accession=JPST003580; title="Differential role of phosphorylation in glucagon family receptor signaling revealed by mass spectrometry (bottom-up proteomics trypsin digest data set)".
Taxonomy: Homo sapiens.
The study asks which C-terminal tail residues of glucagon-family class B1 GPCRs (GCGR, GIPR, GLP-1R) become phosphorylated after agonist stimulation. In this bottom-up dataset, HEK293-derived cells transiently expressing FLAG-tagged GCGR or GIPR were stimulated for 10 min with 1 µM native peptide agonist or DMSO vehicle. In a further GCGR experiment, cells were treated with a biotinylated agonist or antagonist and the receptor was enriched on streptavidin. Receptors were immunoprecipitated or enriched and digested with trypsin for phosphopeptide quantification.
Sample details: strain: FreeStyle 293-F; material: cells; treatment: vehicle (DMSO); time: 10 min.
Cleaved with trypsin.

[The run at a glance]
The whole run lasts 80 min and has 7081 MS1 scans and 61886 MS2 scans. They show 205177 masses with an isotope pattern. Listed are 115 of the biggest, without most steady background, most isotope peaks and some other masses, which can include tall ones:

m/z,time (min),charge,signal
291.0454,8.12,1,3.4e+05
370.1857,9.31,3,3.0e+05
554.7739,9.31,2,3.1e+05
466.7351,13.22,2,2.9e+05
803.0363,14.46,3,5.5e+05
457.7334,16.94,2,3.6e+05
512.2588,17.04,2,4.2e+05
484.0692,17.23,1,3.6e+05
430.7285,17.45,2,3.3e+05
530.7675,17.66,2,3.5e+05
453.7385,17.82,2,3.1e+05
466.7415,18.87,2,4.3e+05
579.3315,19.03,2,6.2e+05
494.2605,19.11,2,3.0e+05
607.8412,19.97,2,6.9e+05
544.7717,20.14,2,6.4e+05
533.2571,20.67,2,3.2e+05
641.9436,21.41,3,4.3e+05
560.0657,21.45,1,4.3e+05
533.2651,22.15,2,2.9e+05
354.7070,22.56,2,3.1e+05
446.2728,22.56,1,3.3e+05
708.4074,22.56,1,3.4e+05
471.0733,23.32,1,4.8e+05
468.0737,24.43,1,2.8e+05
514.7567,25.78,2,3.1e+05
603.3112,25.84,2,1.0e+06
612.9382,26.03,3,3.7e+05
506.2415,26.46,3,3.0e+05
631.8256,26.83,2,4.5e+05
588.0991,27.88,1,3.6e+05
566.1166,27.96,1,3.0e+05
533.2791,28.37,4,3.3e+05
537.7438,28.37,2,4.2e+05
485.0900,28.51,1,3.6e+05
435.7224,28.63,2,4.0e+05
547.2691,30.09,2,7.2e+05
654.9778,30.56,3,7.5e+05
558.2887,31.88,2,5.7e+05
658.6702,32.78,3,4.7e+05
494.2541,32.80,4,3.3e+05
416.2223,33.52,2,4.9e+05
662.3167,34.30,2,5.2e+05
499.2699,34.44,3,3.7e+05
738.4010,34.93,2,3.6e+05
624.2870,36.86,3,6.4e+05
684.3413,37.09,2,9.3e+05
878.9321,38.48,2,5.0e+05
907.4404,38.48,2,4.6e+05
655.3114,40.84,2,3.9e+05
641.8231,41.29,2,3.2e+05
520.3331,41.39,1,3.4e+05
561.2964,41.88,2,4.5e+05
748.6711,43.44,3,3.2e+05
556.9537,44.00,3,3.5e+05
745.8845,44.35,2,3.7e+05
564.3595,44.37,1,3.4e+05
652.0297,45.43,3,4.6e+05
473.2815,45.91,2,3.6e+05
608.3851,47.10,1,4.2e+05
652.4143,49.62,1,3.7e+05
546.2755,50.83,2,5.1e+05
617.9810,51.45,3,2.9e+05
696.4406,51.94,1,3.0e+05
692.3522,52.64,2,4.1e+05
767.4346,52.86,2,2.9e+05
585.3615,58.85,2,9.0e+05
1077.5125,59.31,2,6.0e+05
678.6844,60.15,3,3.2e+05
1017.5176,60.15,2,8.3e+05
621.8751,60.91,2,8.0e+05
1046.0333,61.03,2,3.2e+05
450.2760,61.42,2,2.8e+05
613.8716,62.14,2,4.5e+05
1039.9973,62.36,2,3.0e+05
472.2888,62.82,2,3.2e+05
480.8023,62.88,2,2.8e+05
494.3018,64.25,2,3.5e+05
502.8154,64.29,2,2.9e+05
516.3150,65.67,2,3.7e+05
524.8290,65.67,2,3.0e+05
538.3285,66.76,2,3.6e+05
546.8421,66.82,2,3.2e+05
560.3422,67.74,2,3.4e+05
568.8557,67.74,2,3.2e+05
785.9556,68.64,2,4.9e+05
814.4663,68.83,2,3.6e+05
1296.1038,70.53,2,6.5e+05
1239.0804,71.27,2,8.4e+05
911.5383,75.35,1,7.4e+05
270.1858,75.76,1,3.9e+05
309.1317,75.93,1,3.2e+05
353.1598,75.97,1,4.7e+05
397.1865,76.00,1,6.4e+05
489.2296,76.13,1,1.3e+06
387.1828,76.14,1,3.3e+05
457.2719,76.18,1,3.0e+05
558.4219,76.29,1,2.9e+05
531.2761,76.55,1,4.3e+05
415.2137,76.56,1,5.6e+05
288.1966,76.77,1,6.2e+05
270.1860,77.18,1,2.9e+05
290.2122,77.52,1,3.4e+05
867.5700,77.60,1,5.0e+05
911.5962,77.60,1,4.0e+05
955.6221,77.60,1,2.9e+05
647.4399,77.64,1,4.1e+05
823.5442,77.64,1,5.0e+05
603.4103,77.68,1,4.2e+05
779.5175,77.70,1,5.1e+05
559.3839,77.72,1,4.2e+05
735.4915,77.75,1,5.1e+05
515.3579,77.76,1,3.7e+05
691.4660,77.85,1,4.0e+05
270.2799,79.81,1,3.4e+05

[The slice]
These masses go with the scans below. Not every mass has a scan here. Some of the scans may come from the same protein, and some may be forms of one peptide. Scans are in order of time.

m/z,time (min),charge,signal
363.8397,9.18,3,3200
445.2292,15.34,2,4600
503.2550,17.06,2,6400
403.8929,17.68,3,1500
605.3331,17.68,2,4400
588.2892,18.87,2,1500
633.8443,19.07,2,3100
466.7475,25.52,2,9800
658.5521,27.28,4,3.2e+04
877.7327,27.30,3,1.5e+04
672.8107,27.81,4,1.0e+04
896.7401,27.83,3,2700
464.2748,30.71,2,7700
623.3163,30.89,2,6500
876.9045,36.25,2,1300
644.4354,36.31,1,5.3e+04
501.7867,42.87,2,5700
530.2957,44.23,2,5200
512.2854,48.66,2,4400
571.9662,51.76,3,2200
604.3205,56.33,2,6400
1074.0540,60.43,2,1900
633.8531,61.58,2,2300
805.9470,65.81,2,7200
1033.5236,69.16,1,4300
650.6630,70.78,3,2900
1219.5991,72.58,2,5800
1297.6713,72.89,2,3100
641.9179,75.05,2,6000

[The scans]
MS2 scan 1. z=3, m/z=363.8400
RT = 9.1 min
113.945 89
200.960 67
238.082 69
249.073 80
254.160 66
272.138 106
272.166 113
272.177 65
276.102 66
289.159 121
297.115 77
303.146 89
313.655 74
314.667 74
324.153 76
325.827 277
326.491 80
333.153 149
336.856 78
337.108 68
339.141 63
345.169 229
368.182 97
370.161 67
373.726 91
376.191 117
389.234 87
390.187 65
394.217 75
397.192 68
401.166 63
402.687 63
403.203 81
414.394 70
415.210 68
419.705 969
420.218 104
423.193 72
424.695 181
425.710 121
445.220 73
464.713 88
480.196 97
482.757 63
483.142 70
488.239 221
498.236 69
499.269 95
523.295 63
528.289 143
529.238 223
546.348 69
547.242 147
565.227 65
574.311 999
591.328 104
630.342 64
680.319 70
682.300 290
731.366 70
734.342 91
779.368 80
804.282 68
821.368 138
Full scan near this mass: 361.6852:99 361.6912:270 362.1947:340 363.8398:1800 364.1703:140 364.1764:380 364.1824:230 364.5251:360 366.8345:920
Best candidate: (+57.02)-GHSC(+57.02)YRPR
Confidence in the match: probable, 85%
Runners-up: none of these (unlikely, 15%)
Protein: Small ribosomal subunit protein eS6 (RPS6, P62753)
Ion assignments: {"y2": 272.177, "y4": 591.328, "y5++": 376.191, "y6++": 419.705, "y7++": 488.239, "y7+++": 325.827, "b3": 339.141, "y4-NH3": 574.311, "y5-NH3": 734.342, "y6-NH3": 821.368, "b6-NH3++": 401.166}

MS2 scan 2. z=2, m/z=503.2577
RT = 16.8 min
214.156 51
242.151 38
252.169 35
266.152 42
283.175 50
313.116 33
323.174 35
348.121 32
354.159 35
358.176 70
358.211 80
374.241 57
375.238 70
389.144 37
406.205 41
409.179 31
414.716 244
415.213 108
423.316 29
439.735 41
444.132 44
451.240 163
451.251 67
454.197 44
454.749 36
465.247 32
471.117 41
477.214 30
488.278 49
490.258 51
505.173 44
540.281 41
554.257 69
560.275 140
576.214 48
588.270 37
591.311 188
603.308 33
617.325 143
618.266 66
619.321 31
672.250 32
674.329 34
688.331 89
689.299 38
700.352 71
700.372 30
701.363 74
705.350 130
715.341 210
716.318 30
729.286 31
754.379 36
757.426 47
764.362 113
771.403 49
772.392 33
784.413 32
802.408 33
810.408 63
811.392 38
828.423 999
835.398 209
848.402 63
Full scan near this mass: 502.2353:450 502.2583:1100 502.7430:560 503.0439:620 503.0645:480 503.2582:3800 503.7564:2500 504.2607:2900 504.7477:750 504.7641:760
Best candidate: (+57.02)-LAM(+15.99)ENNIK
Confidence in the match: possible, 40%
Runners-up: none of these (possible, 60%)
Protein: Lipoamide acyltransferase component of branched-chain alpha-keto acid dehydrogenase complex, mitochondrial (DBT, P11182), if the peptide is right
Ion assignments: {"y3": 374.241, "y4": 488.278, "y5": 617.325, "y6": 764.362, "y7": 835.398, "b2": 242.151, "y7-CH4SO": 771.403, "b6-NH3": 729.286, "a2": 214.156}

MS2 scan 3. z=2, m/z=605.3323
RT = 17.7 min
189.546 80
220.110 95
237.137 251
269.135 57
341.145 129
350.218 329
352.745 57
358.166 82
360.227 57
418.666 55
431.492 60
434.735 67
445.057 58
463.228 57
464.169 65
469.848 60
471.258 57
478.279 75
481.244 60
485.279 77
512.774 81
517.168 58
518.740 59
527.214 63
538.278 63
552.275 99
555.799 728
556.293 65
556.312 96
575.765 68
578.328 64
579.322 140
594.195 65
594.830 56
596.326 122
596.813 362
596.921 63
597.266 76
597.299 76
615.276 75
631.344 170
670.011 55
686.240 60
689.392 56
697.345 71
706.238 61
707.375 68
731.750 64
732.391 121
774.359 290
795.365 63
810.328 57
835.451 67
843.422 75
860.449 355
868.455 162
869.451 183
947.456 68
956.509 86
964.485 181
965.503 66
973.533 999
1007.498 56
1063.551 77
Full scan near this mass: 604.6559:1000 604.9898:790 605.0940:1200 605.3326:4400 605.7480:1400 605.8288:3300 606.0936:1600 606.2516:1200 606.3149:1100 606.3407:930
Best candidate: VHLQTQQEVK
Confidence in the match: confident, 99%
Protein: Mitochondrial dicarboxylate carrier (SLC25A10, Q9UBX3)
Ion assignments: {"y5": 631.344, "y6": 732.391, "y7": 860.449, "y8": 973.533, "y9++": 555.799, "b2": 237.137, "b3": 350.218, "b4": 478.279, "b5": 579.322, "b6": 707.375, "b7": 835.451, "b8": 964.485, "b9": 1063.551, "y4-H2O": 485.279, "y7-NH3": 843.422, "y8-NH3": 956.509, "b8-NH3": 947.456, "prec-H2O++": 596.326, "prec-NH3++": 596.813, "int LQTQ": 471.258}

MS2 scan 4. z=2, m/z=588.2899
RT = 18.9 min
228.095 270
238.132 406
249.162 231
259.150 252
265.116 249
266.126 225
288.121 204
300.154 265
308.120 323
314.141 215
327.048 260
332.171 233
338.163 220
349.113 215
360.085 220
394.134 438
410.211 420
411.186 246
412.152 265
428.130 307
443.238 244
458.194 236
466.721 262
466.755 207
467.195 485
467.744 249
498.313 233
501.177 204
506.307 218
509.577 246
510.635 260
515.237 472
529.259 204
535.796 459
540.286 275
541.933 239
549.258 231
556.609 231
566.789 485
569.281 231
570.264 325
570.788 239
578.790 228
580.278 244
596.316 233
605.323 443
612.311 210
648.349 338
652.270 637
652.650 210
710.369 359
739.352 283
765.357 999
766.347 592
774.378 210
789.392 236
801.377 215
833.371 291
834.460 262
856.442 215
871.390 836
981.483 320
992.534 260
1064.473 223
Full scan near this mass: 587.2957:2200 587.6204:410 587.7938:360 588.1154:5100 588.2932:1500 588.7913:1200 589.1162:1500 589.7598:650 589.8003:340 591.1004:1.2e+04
Best candidate: H(+57.02)AAEGEIYTK
Confidence in the match: likely, 65%
Runners-up: (+57.02)-HAAEGEIYTK (unlikely, 25%)
Protein: Exocyst complex component 6 (EXOC6, Q8TAG9)
Ion assignments, assuming the first: {"y6": 710.369, "y9": 981.483, "b2": 266.126, "b6": 652.270, "b7": 765.357, "b9++": 515.237, "y4-H2O": 506.307, "a2": 238.132}

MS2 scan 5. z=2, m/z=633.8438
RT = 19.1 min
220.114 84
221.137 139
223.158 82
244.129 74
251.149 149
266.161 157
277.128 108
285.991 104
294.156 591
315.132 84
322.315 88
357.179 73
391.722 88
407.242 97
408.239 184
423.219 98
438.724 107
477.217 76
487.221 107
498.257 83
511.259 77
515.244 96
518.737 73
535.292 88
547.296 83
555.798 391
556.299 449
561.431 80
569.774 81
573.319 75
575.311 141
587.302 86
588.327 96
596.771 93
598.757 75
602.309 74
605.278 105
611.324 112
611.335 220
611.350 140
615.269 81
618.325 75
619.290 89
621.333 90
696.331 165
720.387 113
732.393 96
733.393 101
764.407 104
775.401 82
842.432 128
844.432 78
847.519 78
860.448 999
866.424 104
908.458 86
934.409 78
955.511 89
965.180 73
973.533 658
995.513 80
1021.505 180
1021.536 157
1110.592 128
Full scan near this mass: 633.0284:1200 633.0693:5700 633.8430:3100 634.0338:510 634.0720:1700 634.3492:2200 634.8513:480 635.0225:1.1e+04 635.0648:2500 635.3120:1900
Against scan 3, this peptide measures about 57.02 Da heavier. Shared peaks include that scan's y6, y7, y8 and y9++. Shifted by that mass: that scan's b2 to 294.156, b3 to 407.242, b4 to 535.292, b6 to 764.407, b8 to 1021.505.
Best candidate: (+57.02)-VHLQTQQEVK
Confidence in the match: likely, 70%
Runners-up: none of these (unlikely, 30%)
Protein: Mitochondrial dicarboxylate carrier (SLC25A10, Q9UBX3), if the peptide is right
Ion assignments: {"y6": 732.393, "y7": 860.448, "y8": 973.533, "y9": 1110.592, "y9++": 555.798, "b2": 294.156, "b3": 407.242, "b4": 535.292, "b6": 764.407, "b8": 1021.505, "b8++": 511.259, "y7-H2O": 842.432, "y8-H2O": 955.511, "a2": 266.161, "int HL-CO": 223.158, "int HL": 251.149, "int QEV": 357.179, "y9++ isotope": 556.299}

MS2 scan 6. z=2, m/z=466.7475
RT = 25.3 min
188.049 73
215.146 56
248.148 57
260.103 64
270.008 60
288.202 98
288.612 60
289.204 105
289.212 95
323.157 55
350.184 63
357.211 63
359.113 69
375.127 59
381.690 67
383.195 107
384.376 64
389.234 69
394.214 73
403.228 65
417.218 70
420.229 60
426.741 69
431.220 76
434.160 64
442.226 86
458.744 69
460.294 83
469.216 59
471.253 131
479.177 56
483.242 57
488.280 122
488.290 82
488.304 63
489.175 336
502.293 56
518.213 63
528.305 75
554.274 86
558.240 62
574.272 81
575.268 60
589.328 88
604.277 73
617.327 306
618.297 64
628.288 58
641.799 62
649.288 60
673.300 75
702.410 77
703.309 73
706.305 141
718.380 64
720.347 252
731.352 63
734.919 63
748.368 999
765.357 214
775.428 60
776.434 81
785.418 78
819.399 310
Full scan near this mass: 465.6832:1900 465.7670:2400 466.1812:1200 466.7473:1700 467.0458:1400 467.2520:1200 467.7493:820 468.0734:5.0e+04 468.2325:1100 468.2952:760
Best candidate: LAMENNIK
Confidence in the match: confident, 99%
Protein: Lipoamide acyltransferase component of branched-chain alpha-keto acid dehydrogenase complex, mitochondrial (DBT, P11182)
Ion assignments: {"y4": 488.280, "y5": 617.327, "y6": 748.368, "y7": 819.399, "b6": 673.300, "y3-NH3": 357.211, "y4-NH3": 471.253, "int MENN": 489.175}

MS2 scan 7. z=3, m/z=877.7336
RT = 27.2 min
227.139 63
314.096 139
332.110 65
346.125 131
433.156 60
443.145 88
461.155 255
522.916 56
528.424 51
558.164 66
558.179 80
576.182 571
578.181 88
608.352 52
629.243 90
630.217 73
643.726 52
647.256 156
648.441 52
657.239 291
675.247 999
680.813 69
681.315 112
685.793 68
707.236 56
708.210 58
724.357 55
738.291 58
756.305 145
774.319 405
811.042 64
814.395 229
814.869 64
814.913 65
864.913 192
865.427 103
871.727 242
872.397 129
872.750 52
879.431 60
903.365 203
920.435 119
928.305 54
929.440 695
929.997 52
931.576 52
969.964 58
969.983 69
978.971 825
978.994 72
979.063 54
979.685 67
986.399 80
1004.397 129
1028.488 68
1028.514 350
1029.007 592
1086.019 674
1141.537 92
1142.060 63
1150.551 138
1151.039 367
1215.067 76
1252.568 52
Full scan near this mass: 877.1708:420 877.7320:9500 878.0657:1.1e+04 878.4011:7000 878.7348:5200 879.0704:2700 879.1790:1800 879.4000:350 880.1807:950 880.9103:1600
Best candidate: DSEEDVVETPAVSHDEHTHQEIK
Confidence in the match: probable, 90%
Protein: Lipoamide acyltransferase component of branched-chain alpha-keto acid dehydrogenase complex, mitochondrial (DBT, P11182)
Ion assignments: {"y11++": 680.813, "y14++": 814.395, "y15++": 864.913, "y16++": 929.440, "y17++": 978.971, "y18++": 1028.514, "y19++": 1086.019, "y20++": 1150.551, "y21++": 1215.067, "b3": 332.110, "b4": 461.155, "b5": 576.182, "b6": 675.247, "b7": 774.319, "b8": 903.365, "b9": 1004.397, "y16-H2O++": 920.435, "y17-H2O++": 969.964, "y20-H2O++": 1141.537, "b3-H2O": 314.096, "b4-H2O": 443.145, "b5-H2O": 558.164, "b6-H2O": 657.239, "b7-H2O": 756.305, "b9-H2O": 986.399, "a4": 433.156, "a6": 647.256, "prec-H2O+++": 871.727, "int SEE": 346.125, "y11++ isotope": 681.315, "y18++ isotope": 1029.007}

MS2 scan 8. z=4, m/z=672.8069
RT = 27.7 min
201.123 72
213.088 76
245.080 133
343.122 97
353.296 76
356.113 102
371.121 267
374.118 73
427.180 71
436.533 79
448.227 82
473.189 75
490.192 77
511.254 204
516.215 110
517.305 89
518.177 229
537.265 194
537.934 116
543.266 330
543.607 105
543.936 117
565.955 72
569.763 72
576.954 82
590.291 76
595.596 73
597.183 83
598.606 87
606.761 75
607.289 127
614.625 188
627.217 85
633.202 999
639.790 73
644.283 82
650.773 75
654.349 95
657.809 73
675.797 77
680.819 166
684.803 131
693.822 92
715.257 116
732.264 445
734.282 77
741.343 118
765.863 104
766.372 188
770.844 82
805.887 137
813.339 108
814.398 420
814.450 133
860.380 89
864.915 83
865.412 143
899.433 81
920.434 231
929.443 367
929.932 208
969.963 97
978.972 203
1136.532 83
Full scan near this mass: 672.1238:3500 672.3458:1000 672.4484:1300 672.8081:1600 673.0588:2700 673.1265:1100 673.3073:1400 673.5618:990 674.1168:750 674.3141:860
Against scan 7, the neutral mass is about 57.02 Da heavier. Recurring here: that scan's y11++, y14++, y15++, y16++ and y17++. Shifted by that mass: that scan's b4 to 518.177, b5 to 633.202, b6 to 732.264.
Best candidate: (+57.02)-DSEEDVVETPAVSHDEHTHQEIK
Confidence in the match: likely, 70%
Runners-up: none of these (unlikely, 30%)
Protein: Lipoamide acyltransferase component of branched-chain alpha-keto acid dehydrogenase complex, mitochondrial (DBT, P11182), if the peptide is right
Ion assignments: {"y4": 517.305, "y5": 654.349, "y8++": 511.254, "y9": 1136.532, "y11++": 680.819, "y13++": 765.863, "y14++": 814.398, "y14+++": 543.266, "y15++": 864.915, "y15+++": 576.954, "y16++": 929.443, "y17++": 978.972, "b4": 518.177, "b5": 633.202, "b6": 732.264, "y14-NH3++": 805.887, "y16-H2O++": 920.434, "y17-H2O++": 969.963, "b3-H2O": 371.121, "b7-H2O": 813.339, "int EED": 374.118, "int EEDV": 473.189, "y15++ isotope": 865.412}

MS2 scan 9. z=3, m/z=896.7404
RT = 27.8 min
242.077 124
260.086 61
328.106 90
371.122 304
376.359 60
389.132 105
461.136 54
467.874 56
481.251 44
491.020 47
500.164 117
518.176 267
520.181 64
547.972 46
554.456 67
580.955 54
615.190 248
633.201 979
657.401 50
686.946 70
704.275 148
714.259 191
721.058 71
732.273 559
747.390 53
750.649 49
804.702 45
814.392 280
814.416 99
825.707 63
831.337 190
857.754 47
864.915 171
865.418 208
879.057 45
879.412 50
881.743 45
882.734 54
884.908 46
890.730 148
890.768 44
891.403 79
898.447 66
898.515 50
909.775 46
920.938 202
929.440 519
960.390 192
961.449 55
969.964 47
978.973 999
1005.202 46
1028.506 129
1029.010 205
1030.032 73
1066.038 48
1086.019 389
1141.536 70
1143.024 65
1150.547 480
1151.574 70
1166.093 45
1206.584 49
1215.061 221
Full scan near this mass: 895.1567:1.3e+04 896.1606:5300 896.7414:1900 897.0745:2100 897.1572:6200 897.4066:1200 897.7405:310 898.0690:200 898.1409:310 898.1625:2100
Best candidate: (+57.02)-DSEEDVVETPAVSHDEHTHQEIK
Confidence in the match: unlikely, 25%
Runners-up: D(+57.02)SEEDVVETPAVSHDEHTHQEIK (unlikely, 10%); none of these (likely, 65%)
Protein: Lipoamide acyltransferase component of branched-chain alpha-keto acid dehydrogenase complex, mitochondrial (DBT, P11182), if the peptide is right
Ion assignments, assuming the first: {"y14++": 814.392, "y15++": 864.915, "y16++": 929.440, "y17++": 978.973, "y18++": 1028.506, "y19++": 1086.019, "y20++": 1150.547, "y21++": 1215.061, "b2": 260.086, "b3": 389.132, "b4": 518.176, "b5": 633.201, "b6": 732.273, "b7": 831.337, "b8": 960.390, "y16-NH3++": 920.938, "y17-H2O++": 969.964, "y20-H2O++": 1141.536, "b2-H2O": 242.077, "b3-H2O": 371.122, "b4-H2O": 500.164, "b5-H2O": 615.190, "b6-H2O": 714.259, "a6": 704.275, "prec-H2O+++": 890.730, "y15++ isotope": 865.418, "y18++ isotope": 1029.010}

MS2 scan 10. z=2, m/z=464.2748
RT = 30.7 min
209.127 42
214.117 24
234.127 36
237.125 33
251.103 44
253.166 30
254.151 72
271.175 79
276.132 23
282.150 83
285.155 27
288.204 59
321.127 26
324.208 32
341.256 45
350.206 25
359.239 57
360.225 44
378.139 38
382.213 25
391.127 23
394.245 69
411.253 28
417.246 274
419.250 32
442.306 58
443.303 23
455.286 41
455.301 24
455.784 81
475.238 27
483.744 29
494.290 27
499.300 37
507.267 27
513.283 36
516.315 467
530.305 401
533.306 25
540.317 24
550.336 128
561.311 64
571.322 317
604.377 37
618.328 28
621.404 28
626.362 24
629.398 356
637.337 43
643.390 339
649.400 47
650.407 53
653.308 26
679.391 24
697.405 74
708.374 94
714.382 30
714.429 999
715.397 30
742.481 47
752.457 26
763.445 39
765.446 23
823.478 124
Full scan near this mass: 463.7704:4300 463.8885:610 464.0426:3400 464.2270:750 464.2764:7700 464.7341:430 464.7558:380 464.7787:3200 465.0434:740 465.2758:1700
Best candidate: NVALGNAIR
Confidence in the match: confident, 99%
Protein: Importin-4 (IPO4, Q8TEX9)
Ion assignments: {"y2": 288.204, "y3": 359.239, "y5": 530.305, "y6": 643.390, "y7": 714.429, "b2": 214.117, "b3": 285.155, "y2-NH3": 271.175, "y5-NH3": 513.283, "y6-NH3": 626.362, "y7-NH3": 697.405}

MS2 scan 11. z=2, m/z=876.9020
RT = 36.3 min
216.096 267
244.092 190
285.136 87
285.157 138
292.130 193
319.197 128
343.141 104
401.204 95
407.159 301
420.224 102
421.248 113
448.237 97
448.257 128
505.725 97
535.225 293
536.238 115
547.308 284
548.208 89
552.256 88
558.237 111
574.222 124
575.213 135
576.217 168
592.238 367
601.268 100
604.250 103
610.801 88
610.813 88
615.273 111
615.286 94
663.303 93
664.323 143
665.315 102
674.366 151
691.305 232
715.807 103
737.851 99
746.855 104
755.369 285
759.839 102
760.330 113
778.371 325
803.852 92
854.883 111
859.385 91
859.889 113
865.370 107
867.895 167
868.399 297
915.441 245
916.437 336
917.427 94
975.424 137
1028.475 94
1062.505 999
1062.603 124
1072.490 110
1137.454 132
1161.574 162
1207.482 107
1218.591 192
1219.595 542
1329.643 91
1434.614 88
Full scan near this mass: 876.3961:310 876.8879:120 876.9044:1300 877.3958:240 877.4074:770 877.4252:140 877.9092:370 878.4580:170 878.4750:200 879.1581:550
Best candidate: (+57.02)-GEYQGVFHC(+57.02)AVETAK
Confidence in the match: likely, 70%
Runners-up: none of these (unlikely, 30%)
Protein: Mitochondrial dicarboxylate carrier (SLC25A10, Q9UBX3), if the peptide is right
Ion assignments: {"y3": 319.197, "y4": 448.237, "y5": 547.308, "y7": 778.371, "y8": 915.441, "y9": 1062.505, "y10": 1161.574, "y11": 1218.591, "y13++": 755.369, "b2": 244.092, "b3": 407.159, "b4": 535.225, "b5": 592.238, "b6": 691.305, "b8": 975.424, "b12": 1434.614, "b14++": 803.852, "y12-NH3": 1329.643, "y12-NH3++": 665.315, "y13-NH3++": 746.855, "b5-H2O": 574.222, "b5-NH3": 575.213, "a2": 216.096, "prec-H2O++": 867.895, "prec-NH3++": 868.399, "int FH": 285.136, "int QGV": 285.157, "int YQ": 292.130, "int AVET": 401.204}

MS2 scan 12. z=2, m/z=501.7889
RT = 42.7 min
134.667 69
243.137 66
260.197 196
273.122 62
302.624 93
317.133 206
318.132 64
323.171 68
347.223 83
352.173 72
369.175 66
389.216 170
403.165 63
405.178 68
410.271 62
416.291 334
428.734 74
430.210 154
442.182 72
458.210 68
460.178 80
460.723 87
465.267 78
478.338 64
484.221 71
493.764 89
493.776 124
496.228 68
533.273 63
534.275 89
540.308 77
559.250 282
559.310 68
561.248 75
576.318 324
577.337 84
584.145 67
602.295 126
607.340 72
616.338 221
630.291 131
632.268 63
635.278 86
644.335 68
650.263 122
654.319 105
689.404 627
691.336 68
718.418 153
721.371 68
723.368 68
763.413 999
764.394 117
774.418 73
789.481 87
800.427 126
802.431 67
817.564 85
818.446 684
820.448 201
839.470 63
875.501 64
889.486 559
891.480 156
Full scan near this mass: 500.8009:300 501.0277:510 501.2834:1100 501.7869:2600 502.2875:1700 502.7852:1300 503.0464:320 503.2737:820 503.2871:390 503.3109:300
Best candidate: LAELC(+57.02)GVLK
Confidence in the match: confident, 99%
Protein: Importin-4 (IPO4, Q8TEX9)
Ion assignments: {"y2": 260.197, "y4": 416.291, "y5": 576.318, "y6": 689.404, "y7": 818.446, "y8": 889.486, "y7-H2O": 800.427, "int ELC(+57.02)": 403.165, "int LC(+57.02)GV": 430.210}

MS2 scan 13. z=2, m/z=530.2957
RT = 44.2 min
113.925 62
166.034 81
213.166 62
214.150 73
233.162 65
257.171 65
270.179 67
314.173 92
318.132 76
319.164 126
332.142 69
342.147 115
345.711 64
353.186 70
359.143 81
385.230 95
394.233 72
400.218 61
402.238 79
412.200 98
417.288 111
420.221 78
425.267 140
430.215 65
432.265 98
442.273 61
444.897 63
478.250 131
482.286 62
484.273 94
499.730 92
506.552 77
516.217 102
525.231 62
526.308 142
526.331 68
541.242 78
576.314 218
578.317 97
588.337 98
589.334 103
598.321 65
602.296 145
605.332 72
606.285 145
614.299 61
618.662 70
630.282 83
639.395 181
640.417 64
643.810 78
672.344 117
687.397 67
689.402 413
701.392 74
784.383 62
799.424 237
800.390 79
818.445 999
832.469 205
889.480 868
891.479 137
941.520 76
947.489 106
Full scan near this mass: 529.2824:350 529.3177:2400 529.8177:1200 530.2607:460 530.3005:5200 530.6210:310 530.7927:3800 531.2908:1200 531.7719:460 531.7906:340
Compared with scan 12, the neutral mass is about 57.01 Da heavier. Shared peaks include scan 12's y5, y6, y7 and y8.
Best candidate: (+57.02)-LAELC(+57.02)GVLK
Confidence in the match: likely, 70%
Runners-up: LFC(+57.02)LTLHR (unlikely, 15%); none of these (unlikely, 15%)
Protein: Importin-4 (IPO4, Q8TEX9), if the peptide is right
Ion assignments, assuming the first: {"y5": 576.314, "y6": 689.402, "y7": 818.445, "y8": 889.480, "b4": 484.273, "b7": 800.390, "b3-H2O": 353.186, "int GVL": 270.179}

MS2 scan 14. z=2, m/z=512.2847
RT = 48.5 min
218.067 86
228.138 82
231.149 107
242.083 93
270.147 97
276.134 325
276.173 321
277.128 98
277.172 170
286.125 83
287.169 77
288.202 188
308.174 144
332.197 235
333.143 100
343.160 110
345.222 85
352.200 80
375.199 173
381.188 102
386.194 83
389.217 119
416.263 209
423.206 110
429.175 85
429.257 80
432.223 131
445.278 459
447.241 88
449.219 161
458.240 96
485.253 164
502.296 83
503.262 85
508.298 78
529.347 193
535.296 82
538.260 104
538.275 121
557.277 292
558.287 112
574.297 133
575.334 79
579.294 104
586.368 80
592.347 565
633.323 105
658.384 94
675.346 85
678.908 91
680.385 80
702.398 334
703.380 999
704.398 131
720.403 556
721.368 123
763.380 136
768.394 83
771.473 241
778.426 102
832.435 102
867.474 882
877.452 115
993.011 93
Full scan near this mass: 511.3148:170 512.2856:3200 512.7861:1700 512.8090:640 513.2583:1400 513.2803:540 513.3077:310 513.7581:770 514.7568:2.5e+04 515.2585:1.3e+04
Best candidate: (+57.02)-VFQFLNAK
Confidence in the match: probable, 85%
Runners-up: none of these (unlikely, 15%)
Protein: Large ribosomal subunit protein eL24 (RPL24, P83731)
Ion assignments: {"y3": 332.197, "y4": 445.278, "y5": 592.347, "y6": 720.403, "y7": 867.474, "b3": 432.223, "b4": 579.294, "b7": 877.452, "y6-NH3": 703.380, "b5-NH3": 675.346, "a2": 276.173, "int FQ": 276.134, "int QFL": 389.217, "int FQF": 423.206, "int QFLN": 503.262}

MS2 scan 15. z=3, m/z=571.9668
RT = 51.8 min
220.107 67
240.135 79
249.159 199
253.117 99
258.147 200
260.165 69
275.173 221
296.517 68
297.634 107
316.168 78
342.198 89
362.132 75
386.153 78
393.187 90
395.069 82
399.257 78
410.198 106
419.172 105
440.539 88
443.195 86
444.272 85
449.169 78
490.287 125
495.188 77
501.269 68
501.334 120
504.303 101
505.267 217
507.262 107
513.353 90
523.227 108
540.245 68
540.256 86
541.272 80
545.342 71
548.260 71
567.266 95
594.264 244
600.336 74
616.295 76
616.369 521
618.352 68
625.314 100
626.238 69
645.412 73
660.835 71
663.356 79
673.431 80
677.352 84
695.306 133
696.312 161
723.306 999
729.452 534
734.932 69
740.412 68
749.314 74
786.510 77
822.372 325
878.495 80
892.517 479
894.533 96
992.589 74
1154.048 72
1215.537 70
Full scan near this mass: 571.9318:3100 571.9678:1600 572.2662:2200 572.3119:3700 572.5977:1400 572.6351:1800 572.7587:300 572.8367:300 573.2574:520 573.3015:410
Best candidate: VHGGDGAEVYIDLLQK
Confidence in the match: confident, 99%
Protein: Gamma-tubulin complex component 2 (TUBGCP2, Q9BSJ2)
Ion assignments: {"y2": 275.173, "y4": 501.334, "y5": 616.369, "y6": 729.452, "y7": 892.517, "b6": 523.227, "b7": 594.264, "b7++": 297.634, "b8": 723.306, "b9": 822.372, "y2-NH3": 258.147, "int EVYI": 505.267}

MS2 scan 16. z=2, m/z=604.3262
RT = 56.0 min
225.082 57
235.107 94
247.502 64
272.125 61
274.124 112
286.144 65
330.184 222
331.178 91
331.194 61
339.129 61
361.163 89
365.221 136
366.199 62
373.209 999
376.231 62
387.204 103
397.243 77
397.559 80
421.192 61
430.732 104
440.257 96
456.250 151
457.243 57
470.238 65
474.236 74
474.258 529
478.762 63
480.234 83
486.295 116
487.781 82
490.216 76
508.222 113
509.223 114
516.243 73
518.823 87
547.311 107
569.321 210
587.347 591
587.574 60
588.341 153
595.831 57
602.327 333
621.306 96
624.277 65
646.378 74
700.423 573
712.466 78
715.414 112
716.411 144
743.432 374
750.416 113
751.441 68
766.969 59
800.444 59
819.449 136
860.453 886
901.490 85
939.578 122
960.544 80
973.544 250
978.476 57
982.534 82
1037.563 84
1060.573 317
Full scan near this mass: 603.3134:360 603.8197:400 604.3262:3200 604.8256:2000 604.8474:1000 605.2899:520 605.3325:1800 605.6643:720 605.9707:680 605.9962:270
Best candidate: FSLC(+57.02)ILTPEK
Confidence in the match: confident, 99%
Protein: Myosin phosphatase Rho-interacting protein (MPRIP, Q6WCQ1)
Ion assignments: {"y3": 373.209, "y4": 474.258, "y5": 587.347, "y6": 700.423, "y7": 860.453, "y7++": 430.732, "y8": 973.544, "y9": 1060.573, "b2": 235.107, "b4": 508.222, "b5": 621.306, "y4-H2O": 456.250, "y5-H2O": 569.321, "y8-NH3++": 478.762, "b3-H2O": 330.184, "b4-H2O": 490.216, "int LC(+57.02)": 274.124, "int LC(+57.02)I": 387.204, "int SLC(+57.02)I": 474.236}

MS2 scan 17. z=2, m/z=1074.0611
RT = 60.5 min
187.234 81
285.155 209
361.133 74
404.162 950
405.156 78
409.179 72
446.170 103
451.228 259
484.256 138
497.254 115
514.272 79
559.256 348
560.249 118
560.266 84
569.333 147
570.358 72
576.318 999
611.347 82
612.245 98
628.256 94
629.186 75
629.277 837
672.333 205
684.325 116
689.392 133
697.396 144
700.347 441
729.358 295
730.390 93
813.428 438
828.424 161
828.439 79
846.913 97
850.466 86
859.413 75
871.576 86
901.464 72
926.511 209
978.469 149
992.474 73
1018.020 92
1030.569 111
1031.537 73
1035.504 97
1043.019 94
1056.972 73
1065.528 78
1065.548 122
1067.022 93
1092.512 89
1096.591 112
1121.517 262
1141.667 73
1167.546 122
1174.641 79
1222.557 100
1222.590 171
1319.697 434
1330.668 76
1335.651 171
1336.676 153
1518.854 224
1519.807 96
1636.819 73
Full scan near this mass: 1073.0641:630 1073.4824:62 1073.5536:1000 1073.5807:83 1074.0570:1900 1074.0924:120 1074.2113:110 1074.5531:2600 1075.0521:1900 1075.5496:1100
Best candidate: (+57.02)-LC(+57.02)DLLGVPRPQLVPQPGAC(+57.02)
Confidence in the match: possible, 40%
Runners-up: none of these (possible, 60%)
Protein: Tubulin-specific chaperone D (TBCD, Q9BTW9), if the peptide is right
Ion assignments: {"y4": 404.162, "y6": 629.277, "y12": 1319.697, "b3": 446.170, "b4": 559.256, "b5": 672.333, "b6": 729.358, "b7": 828.424, "b13": 1518.854, "y6-NH3": 612.245, "prec-NH3++": 1065.548, "int PQPGA": 451.228}

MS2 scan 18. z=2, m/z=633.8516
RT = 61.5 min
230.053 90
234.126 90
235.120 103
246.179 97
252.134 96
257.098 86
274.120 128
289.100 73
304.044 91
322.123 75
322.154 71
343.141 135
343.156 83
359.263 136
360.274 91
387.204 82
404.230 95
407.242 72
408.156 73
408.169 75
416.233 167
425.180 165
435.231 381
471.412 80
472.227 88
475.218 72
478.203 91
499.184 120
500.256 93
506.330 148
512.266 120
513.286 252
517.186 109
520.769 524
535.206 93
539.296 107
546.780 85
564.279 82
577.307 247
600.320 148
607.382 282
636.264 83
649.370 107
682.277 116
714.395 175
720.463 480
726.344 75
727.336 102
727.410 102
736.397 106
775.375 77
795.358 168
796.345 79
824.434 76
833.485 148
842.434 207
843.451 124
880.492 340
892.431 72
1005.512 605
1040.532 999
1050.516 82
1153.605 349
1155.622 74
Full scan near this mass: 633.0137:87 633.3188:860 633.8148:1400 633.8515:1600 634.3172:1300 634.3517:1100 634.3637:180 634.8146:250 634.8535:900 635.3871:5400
Best candidate: ILC(+57.02)C(+57.02)LTFLVK
Confidence in the match: confident, 99%
Protein: Importin-4 (IPO4, Q8TEX9)
Ion assignments: {"y2": 246.179, "y3": 359.263, "y4": 506.330, "y5": 607.382, "y6": 720.463, "y7": 880.492, "y8": 1040.532, "y8++": 520.769, "y9": 1153.605, "y9++": 577.307, "b3": 387.204}

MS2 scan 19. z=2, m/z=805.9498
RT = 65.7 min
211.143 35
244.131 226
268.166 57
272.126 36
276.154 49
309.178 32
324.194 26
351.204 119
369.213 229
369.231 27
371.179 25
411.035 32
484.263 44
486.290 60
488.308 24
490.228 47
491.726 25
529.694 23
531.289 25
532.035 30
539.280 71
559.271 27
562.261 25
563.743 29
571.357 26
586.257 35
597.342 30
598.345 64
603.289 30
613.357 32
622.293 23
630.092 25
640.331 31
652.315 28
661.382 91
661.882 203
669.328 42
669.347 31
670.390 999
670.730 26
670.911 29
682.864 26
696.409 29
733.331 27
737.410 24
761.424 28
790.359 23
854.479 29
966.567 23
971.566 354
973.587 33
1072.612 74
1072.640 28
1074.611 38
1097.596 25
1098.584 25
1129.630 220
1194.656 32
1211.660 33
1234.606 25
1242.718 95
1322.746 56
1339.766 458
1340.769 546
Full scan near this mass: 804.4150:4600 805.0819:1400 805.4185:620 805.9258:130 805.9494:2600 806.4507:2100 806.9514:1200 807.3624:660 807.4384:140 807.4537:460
Best candidate: (+57.02)-DVPLGTPLC(+57.02)IIVEK
Confidence in the match: likely, 70%
Runners-up: none of these (unlikely, 30%)
Protein: Dihydrolipoyllysine-residue acetyltransferase component of pyruvate dehydrogenase complex, mitochondrial (DLAT, P10515), if the peptide is right
Ion assignments: {"y2": 276.154, "y4": 488.308, "y6": 761.424, "y8": 971.566, "y8++": 486.290, "y9": 1072.612, "y10": 1129.630, "y11": 1242.718, "y12": 1339.766, "y12++": 670.390, "b2": 272.126, "b5": 539.280, "b6": 640.331, "y11-NH3++": 613.357, "y12-NH3": 1322.746, "y12-H2O++": 661.382, "y12-NH3++": 661.882, "a2": 244.131, "int PL": 211.143, "int PLG": 268.166, "int PLGT": 369.213, "int PLC(+57.02)I": 484.263, "int PLC(+57.02)II": 597.342, "int PLC(+57.02)IIV": 696.409, "y12 isotope": 1340.769}

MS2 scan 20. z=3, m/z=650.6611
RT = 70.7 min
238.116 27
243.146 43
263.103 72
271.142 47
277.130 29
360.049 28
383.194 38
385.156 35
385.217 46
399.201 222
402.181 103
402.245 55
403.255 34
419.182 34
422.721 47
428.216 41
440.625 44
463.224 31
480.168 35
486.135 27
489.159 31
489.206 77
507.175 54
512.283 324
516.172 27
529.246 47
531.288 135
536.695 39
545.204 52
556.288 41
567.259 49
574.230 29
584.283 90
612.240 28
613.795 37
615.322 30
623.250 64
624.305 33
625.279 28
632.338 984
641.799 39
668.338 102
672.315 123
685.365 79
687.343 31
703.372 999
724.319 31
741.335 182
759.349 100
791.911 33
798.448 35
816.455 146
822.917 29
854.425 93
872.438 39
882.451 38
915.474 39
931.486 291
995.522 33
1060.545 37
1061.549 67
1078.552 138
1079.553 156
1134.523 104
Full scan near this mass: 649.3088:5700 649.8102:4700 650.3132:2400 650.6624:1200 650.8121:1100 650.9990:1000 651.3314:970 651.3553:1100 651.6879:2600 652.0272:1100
Best candidate: (+57.02)-NVQIC(+57.02)SIFDIATELNR
Confidence in the match: likely, 75%
Runners-up: none of these (unlikely, 25%)
Protein: Lipoamide acyltransferase component of branched-chain alpha-keto acid dehydrogenase complex, mitochondrial (DBT, P11182), if the peptide is right
Ion assignments: {"y3": 402.245, "y4": 531.288, "y5": 632.338, "y6": 703.372, "y7": 816.455, "y8": 931.486, "y9": 1078.552, "b2": 271.142, "b3": 399.201, "b4": 512.283, "b5": 672.315, "b6": 759.349, "b7": 872.438, "b9": 1134.523, "y3-NH3": 385.217, "y6-H2O": 685.365, "y7-H2O": 798.448, "y9-H2O": 1060.545, "b6-H2O": 741.335, "b7-H2O": 854.425, "a2": 243.146, "int FD": 263.103, "int QIC(+57.02)": 402.181, "y9 isotope": 1079.553}

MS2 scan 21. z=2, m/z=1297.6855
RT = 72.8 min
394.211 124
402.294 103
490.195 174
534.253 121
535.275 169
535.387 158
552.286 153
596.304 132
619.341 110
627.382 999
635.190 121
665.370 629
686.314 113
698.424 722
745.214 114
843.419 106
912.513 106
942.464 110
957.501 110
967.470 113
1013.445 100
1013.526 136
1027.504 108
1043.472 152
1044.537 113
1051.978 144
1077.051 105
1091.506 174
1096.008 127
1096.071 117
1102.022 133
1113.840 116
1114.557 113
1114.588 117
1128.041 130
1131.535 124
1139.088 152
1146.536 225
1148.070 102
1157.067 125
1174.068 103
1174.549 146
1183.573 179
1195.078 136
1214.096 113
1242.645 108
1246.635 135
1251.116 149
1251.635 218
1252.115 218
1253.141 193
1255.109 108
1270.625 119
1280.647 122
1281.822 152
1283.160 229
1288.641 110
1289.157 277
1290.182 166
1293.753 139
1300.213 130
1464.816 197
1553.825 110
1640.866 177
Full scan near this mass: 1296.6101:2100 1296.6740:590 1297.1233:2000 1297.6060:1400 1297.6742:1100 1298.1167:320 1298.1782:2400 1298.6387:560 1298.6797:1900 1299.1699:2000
Best candidate: (+57.02)-LFSFLYQSSPDQVIDVAPELLR
Confidence in the match: possible, 40%
Runners-up: none of these (possible, 60%)
Protein: Importin-4 (IPO4, Q8TEX9), if the peptide is right
Ion assignments: {"y5": 627.382, "y6": 698.424, "y8": 912.513, "y13": 1464.816, "y20++": 1139.088, "b4": 552.286, "b5": 665.370, "y18-NH3++": 1013.526}

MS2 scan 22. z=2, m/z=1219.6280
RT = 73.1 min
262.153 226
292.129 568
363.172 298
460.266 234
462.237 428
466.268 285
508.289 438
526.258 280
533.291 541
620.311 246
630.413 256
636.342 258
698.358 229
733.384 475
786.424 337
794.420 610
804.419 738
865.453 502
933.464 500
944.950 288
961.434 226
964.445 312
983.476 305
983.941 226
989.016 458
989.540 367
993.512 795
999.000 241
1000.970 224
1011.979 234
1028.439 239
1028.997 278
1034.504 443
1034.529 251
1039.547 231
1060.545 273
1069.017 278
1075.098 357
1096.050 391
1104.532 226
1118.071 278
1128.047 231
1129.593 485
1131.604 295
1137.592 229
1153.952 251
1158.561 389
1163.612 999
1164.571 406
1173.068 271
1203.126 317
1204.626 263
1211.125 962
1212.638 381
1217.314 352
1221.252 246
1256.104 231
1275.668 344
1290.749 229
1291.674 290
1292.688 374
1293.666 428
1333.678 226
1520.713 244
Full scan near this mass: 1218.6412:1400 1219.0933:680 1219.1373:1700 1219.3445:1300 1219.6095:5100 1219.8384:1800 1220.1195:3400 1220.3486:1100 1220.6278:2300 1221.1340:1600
Best candidate: (+57.02)-SFAVGTLAETIQGLGAASAQFVSR
Confidence in the match: possible, 40%
Runners-up: none of these (possible, 60%)
Protein: Importin-4 (IPO4, Q8TEX9), if the peptide is right
Ion assignments: {"y2": 262.153, "y4": 508.289, "y5": 636.342, "y7": 794.420, "y8": 865.453, "y10": 993.512, "y12": 1163.612, "y13": 1291.674, "y20++": 989.016, "b2": 292.129, "b3": 363.172, "b4": 462.237, "b6": 620.311, "b7": 733.384, "b8": 804.419, "b9": 933.464, "b10": 1034.504, "b12": 1275.668, "b8-H2O": 786.424, "b11-H2O": 1129.593, "prec-NH3++": 1211.125, "y13 isotope": 1292.688}

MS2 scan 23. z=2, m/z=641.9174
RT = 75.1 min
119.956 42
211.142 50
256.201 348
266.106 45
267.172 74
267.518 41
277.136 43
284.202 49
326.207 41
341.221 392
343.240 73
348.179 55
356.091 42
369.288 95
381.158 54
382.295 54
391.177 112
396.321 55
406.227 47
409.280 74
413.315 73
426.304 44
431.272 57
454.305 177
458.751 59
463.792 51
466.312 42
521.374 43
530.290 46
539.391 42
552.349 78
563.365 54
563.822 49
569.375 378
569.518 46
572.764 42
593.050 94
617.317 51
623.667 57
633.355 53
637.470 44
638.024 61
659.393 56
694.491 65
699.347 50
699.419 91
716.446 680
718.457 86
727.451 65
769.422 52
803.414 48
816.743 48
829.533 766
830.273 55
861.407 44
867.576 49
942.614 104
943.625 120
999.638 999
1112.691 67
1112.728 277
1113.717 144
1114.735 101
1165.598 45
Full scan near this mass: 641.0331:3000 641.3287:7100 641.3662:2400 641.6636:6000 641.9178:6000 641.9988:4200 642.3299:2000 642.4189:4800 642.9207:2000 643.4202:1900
Best candidate: (+57.02)-LLGLLFPLLAR
Confidence in the match: probable, 90%
Protein: Importin-4 (IPO4, Q8TEX9)
Ion assignments: {"y5": 569.375, "y6": 716.446, "y7": 829.533, "y8": 942.614, "y9": 999.638, "y10": 1112.728, "b2": 284.202, "b3": 341.221, "b4": 454.305, "y5-NH3": 552.349, "y6-NH3": 699.419, "a2": 256.201, "y8 isotope": 943.625}

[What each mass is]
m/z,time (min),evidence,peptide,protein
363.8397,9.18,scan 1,(+57.02)-GHSC(+57.02)YRPR,RPS6
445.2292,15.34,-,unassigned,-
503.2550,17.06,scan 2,(+57.02)-LAM(+15.99)ENNIK (only a guess),"DBT, if the peptide is right"
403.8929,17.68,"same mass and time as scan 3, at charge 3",VHLQTQQEVK,SLC25A10
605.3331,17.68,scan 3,VHLQTQQEVK,SLC25A10
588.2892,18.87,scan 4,H(+57.02)AAEGEIYTK (site uncertain),EXOC6
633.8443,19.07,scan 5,(+57.02)-VHLQTQQEVK (uncertain),"SLC25A10, if the peptide is right"
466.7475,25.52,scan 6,LAMENNIK,DBT
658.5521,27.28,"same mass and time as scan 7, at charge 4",DSEEDVVETPAVSHDEHTHQEIK,DBT
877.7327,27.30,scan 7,DSEEDVVETPAVSHDEHTHQEIK,DBT
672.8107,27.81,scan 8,(+57.02)-DSEEDVVETPAVSHDEHTHQEIK (uncertain),"DBT, if the peptide is right"
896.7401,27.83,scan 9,(+57.02)-DSEEDVVETPAVSHDEHTHQEIK (only a guess),"DBT, if the peptide is right"
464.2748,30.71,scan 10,NVALGNAIR,IPO4
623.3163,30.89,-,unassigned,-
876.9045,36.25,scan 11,(+57.02)-GEYQGVFHC(+57.02)AVETAK (uncertain),"SLC25A10, if the peptide is right"
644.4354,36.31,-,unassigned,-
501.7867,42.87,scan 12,LAELC(+57.02)GVLK,IPO4
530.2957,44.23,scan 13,(+57.02)-LAELC(+57.02)GVLK (uncertain),"IPO4, if the peptide is right"
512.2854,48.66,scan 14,(+57.02)-VFQFLNAK,RPL24
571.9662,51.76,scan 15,VHGGDGAEVYIDLLQK,TUBGCP2
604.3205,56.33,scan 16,FSLC(+57.02)ILTPEK,MPRIP
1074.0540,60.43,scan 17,(+57.02)-LC(+57.02)DLLGVPRPQLVPQPGAC(+57.02) (only a guess),"TBCD, if the peptide is right"
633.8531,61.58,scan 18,ILC(+57.02)C(+57.02)LTFLVK,IPO4
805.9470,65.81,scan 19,(+57.02)-DVPLGTPLC(+57.02)IIVEK (uncertain),"DLAT, if the peptide is right"
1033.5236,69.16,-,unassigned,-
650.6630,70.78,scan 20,(+57.02)-NVQIC(+57.02)SIFDIATELNR (uncertain),"DBT, if the peptide is right"
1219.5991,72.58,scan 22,(+57.02)-SFAVGTLAETIQGLGAASAQFVSR (only a guess),"IPO4, if the peptide is right"
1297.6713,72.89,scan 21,(+57.02)-LFSFLYQSSPDQVIDVAPELLR (only a guess),"IPO4, if the peptide is right"
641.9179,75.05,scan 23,(+57.02)-LLGLLFPLLAR,IPO4

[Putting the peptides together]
- Scans 6 and 7: 2 peptides of Lipoamide acyltransferase component of branched-chain alpha-keto acid dehydrogenase complex, mitochondrial (DBT, P11182). These scans cover residues 145-167 and 180-187 of its 482 residues. Scans 2, 8, 9 and 20 may belong here too.
- Scans 10, 12, 18 and 23: 4 peptides of Importin-4 (IPO4, Q8TEX9). These scans cover residues 256-264, 267-276, 793-801 and 941-951 of its 1081 residues. Scans 13, 21 and 22 may belong here too.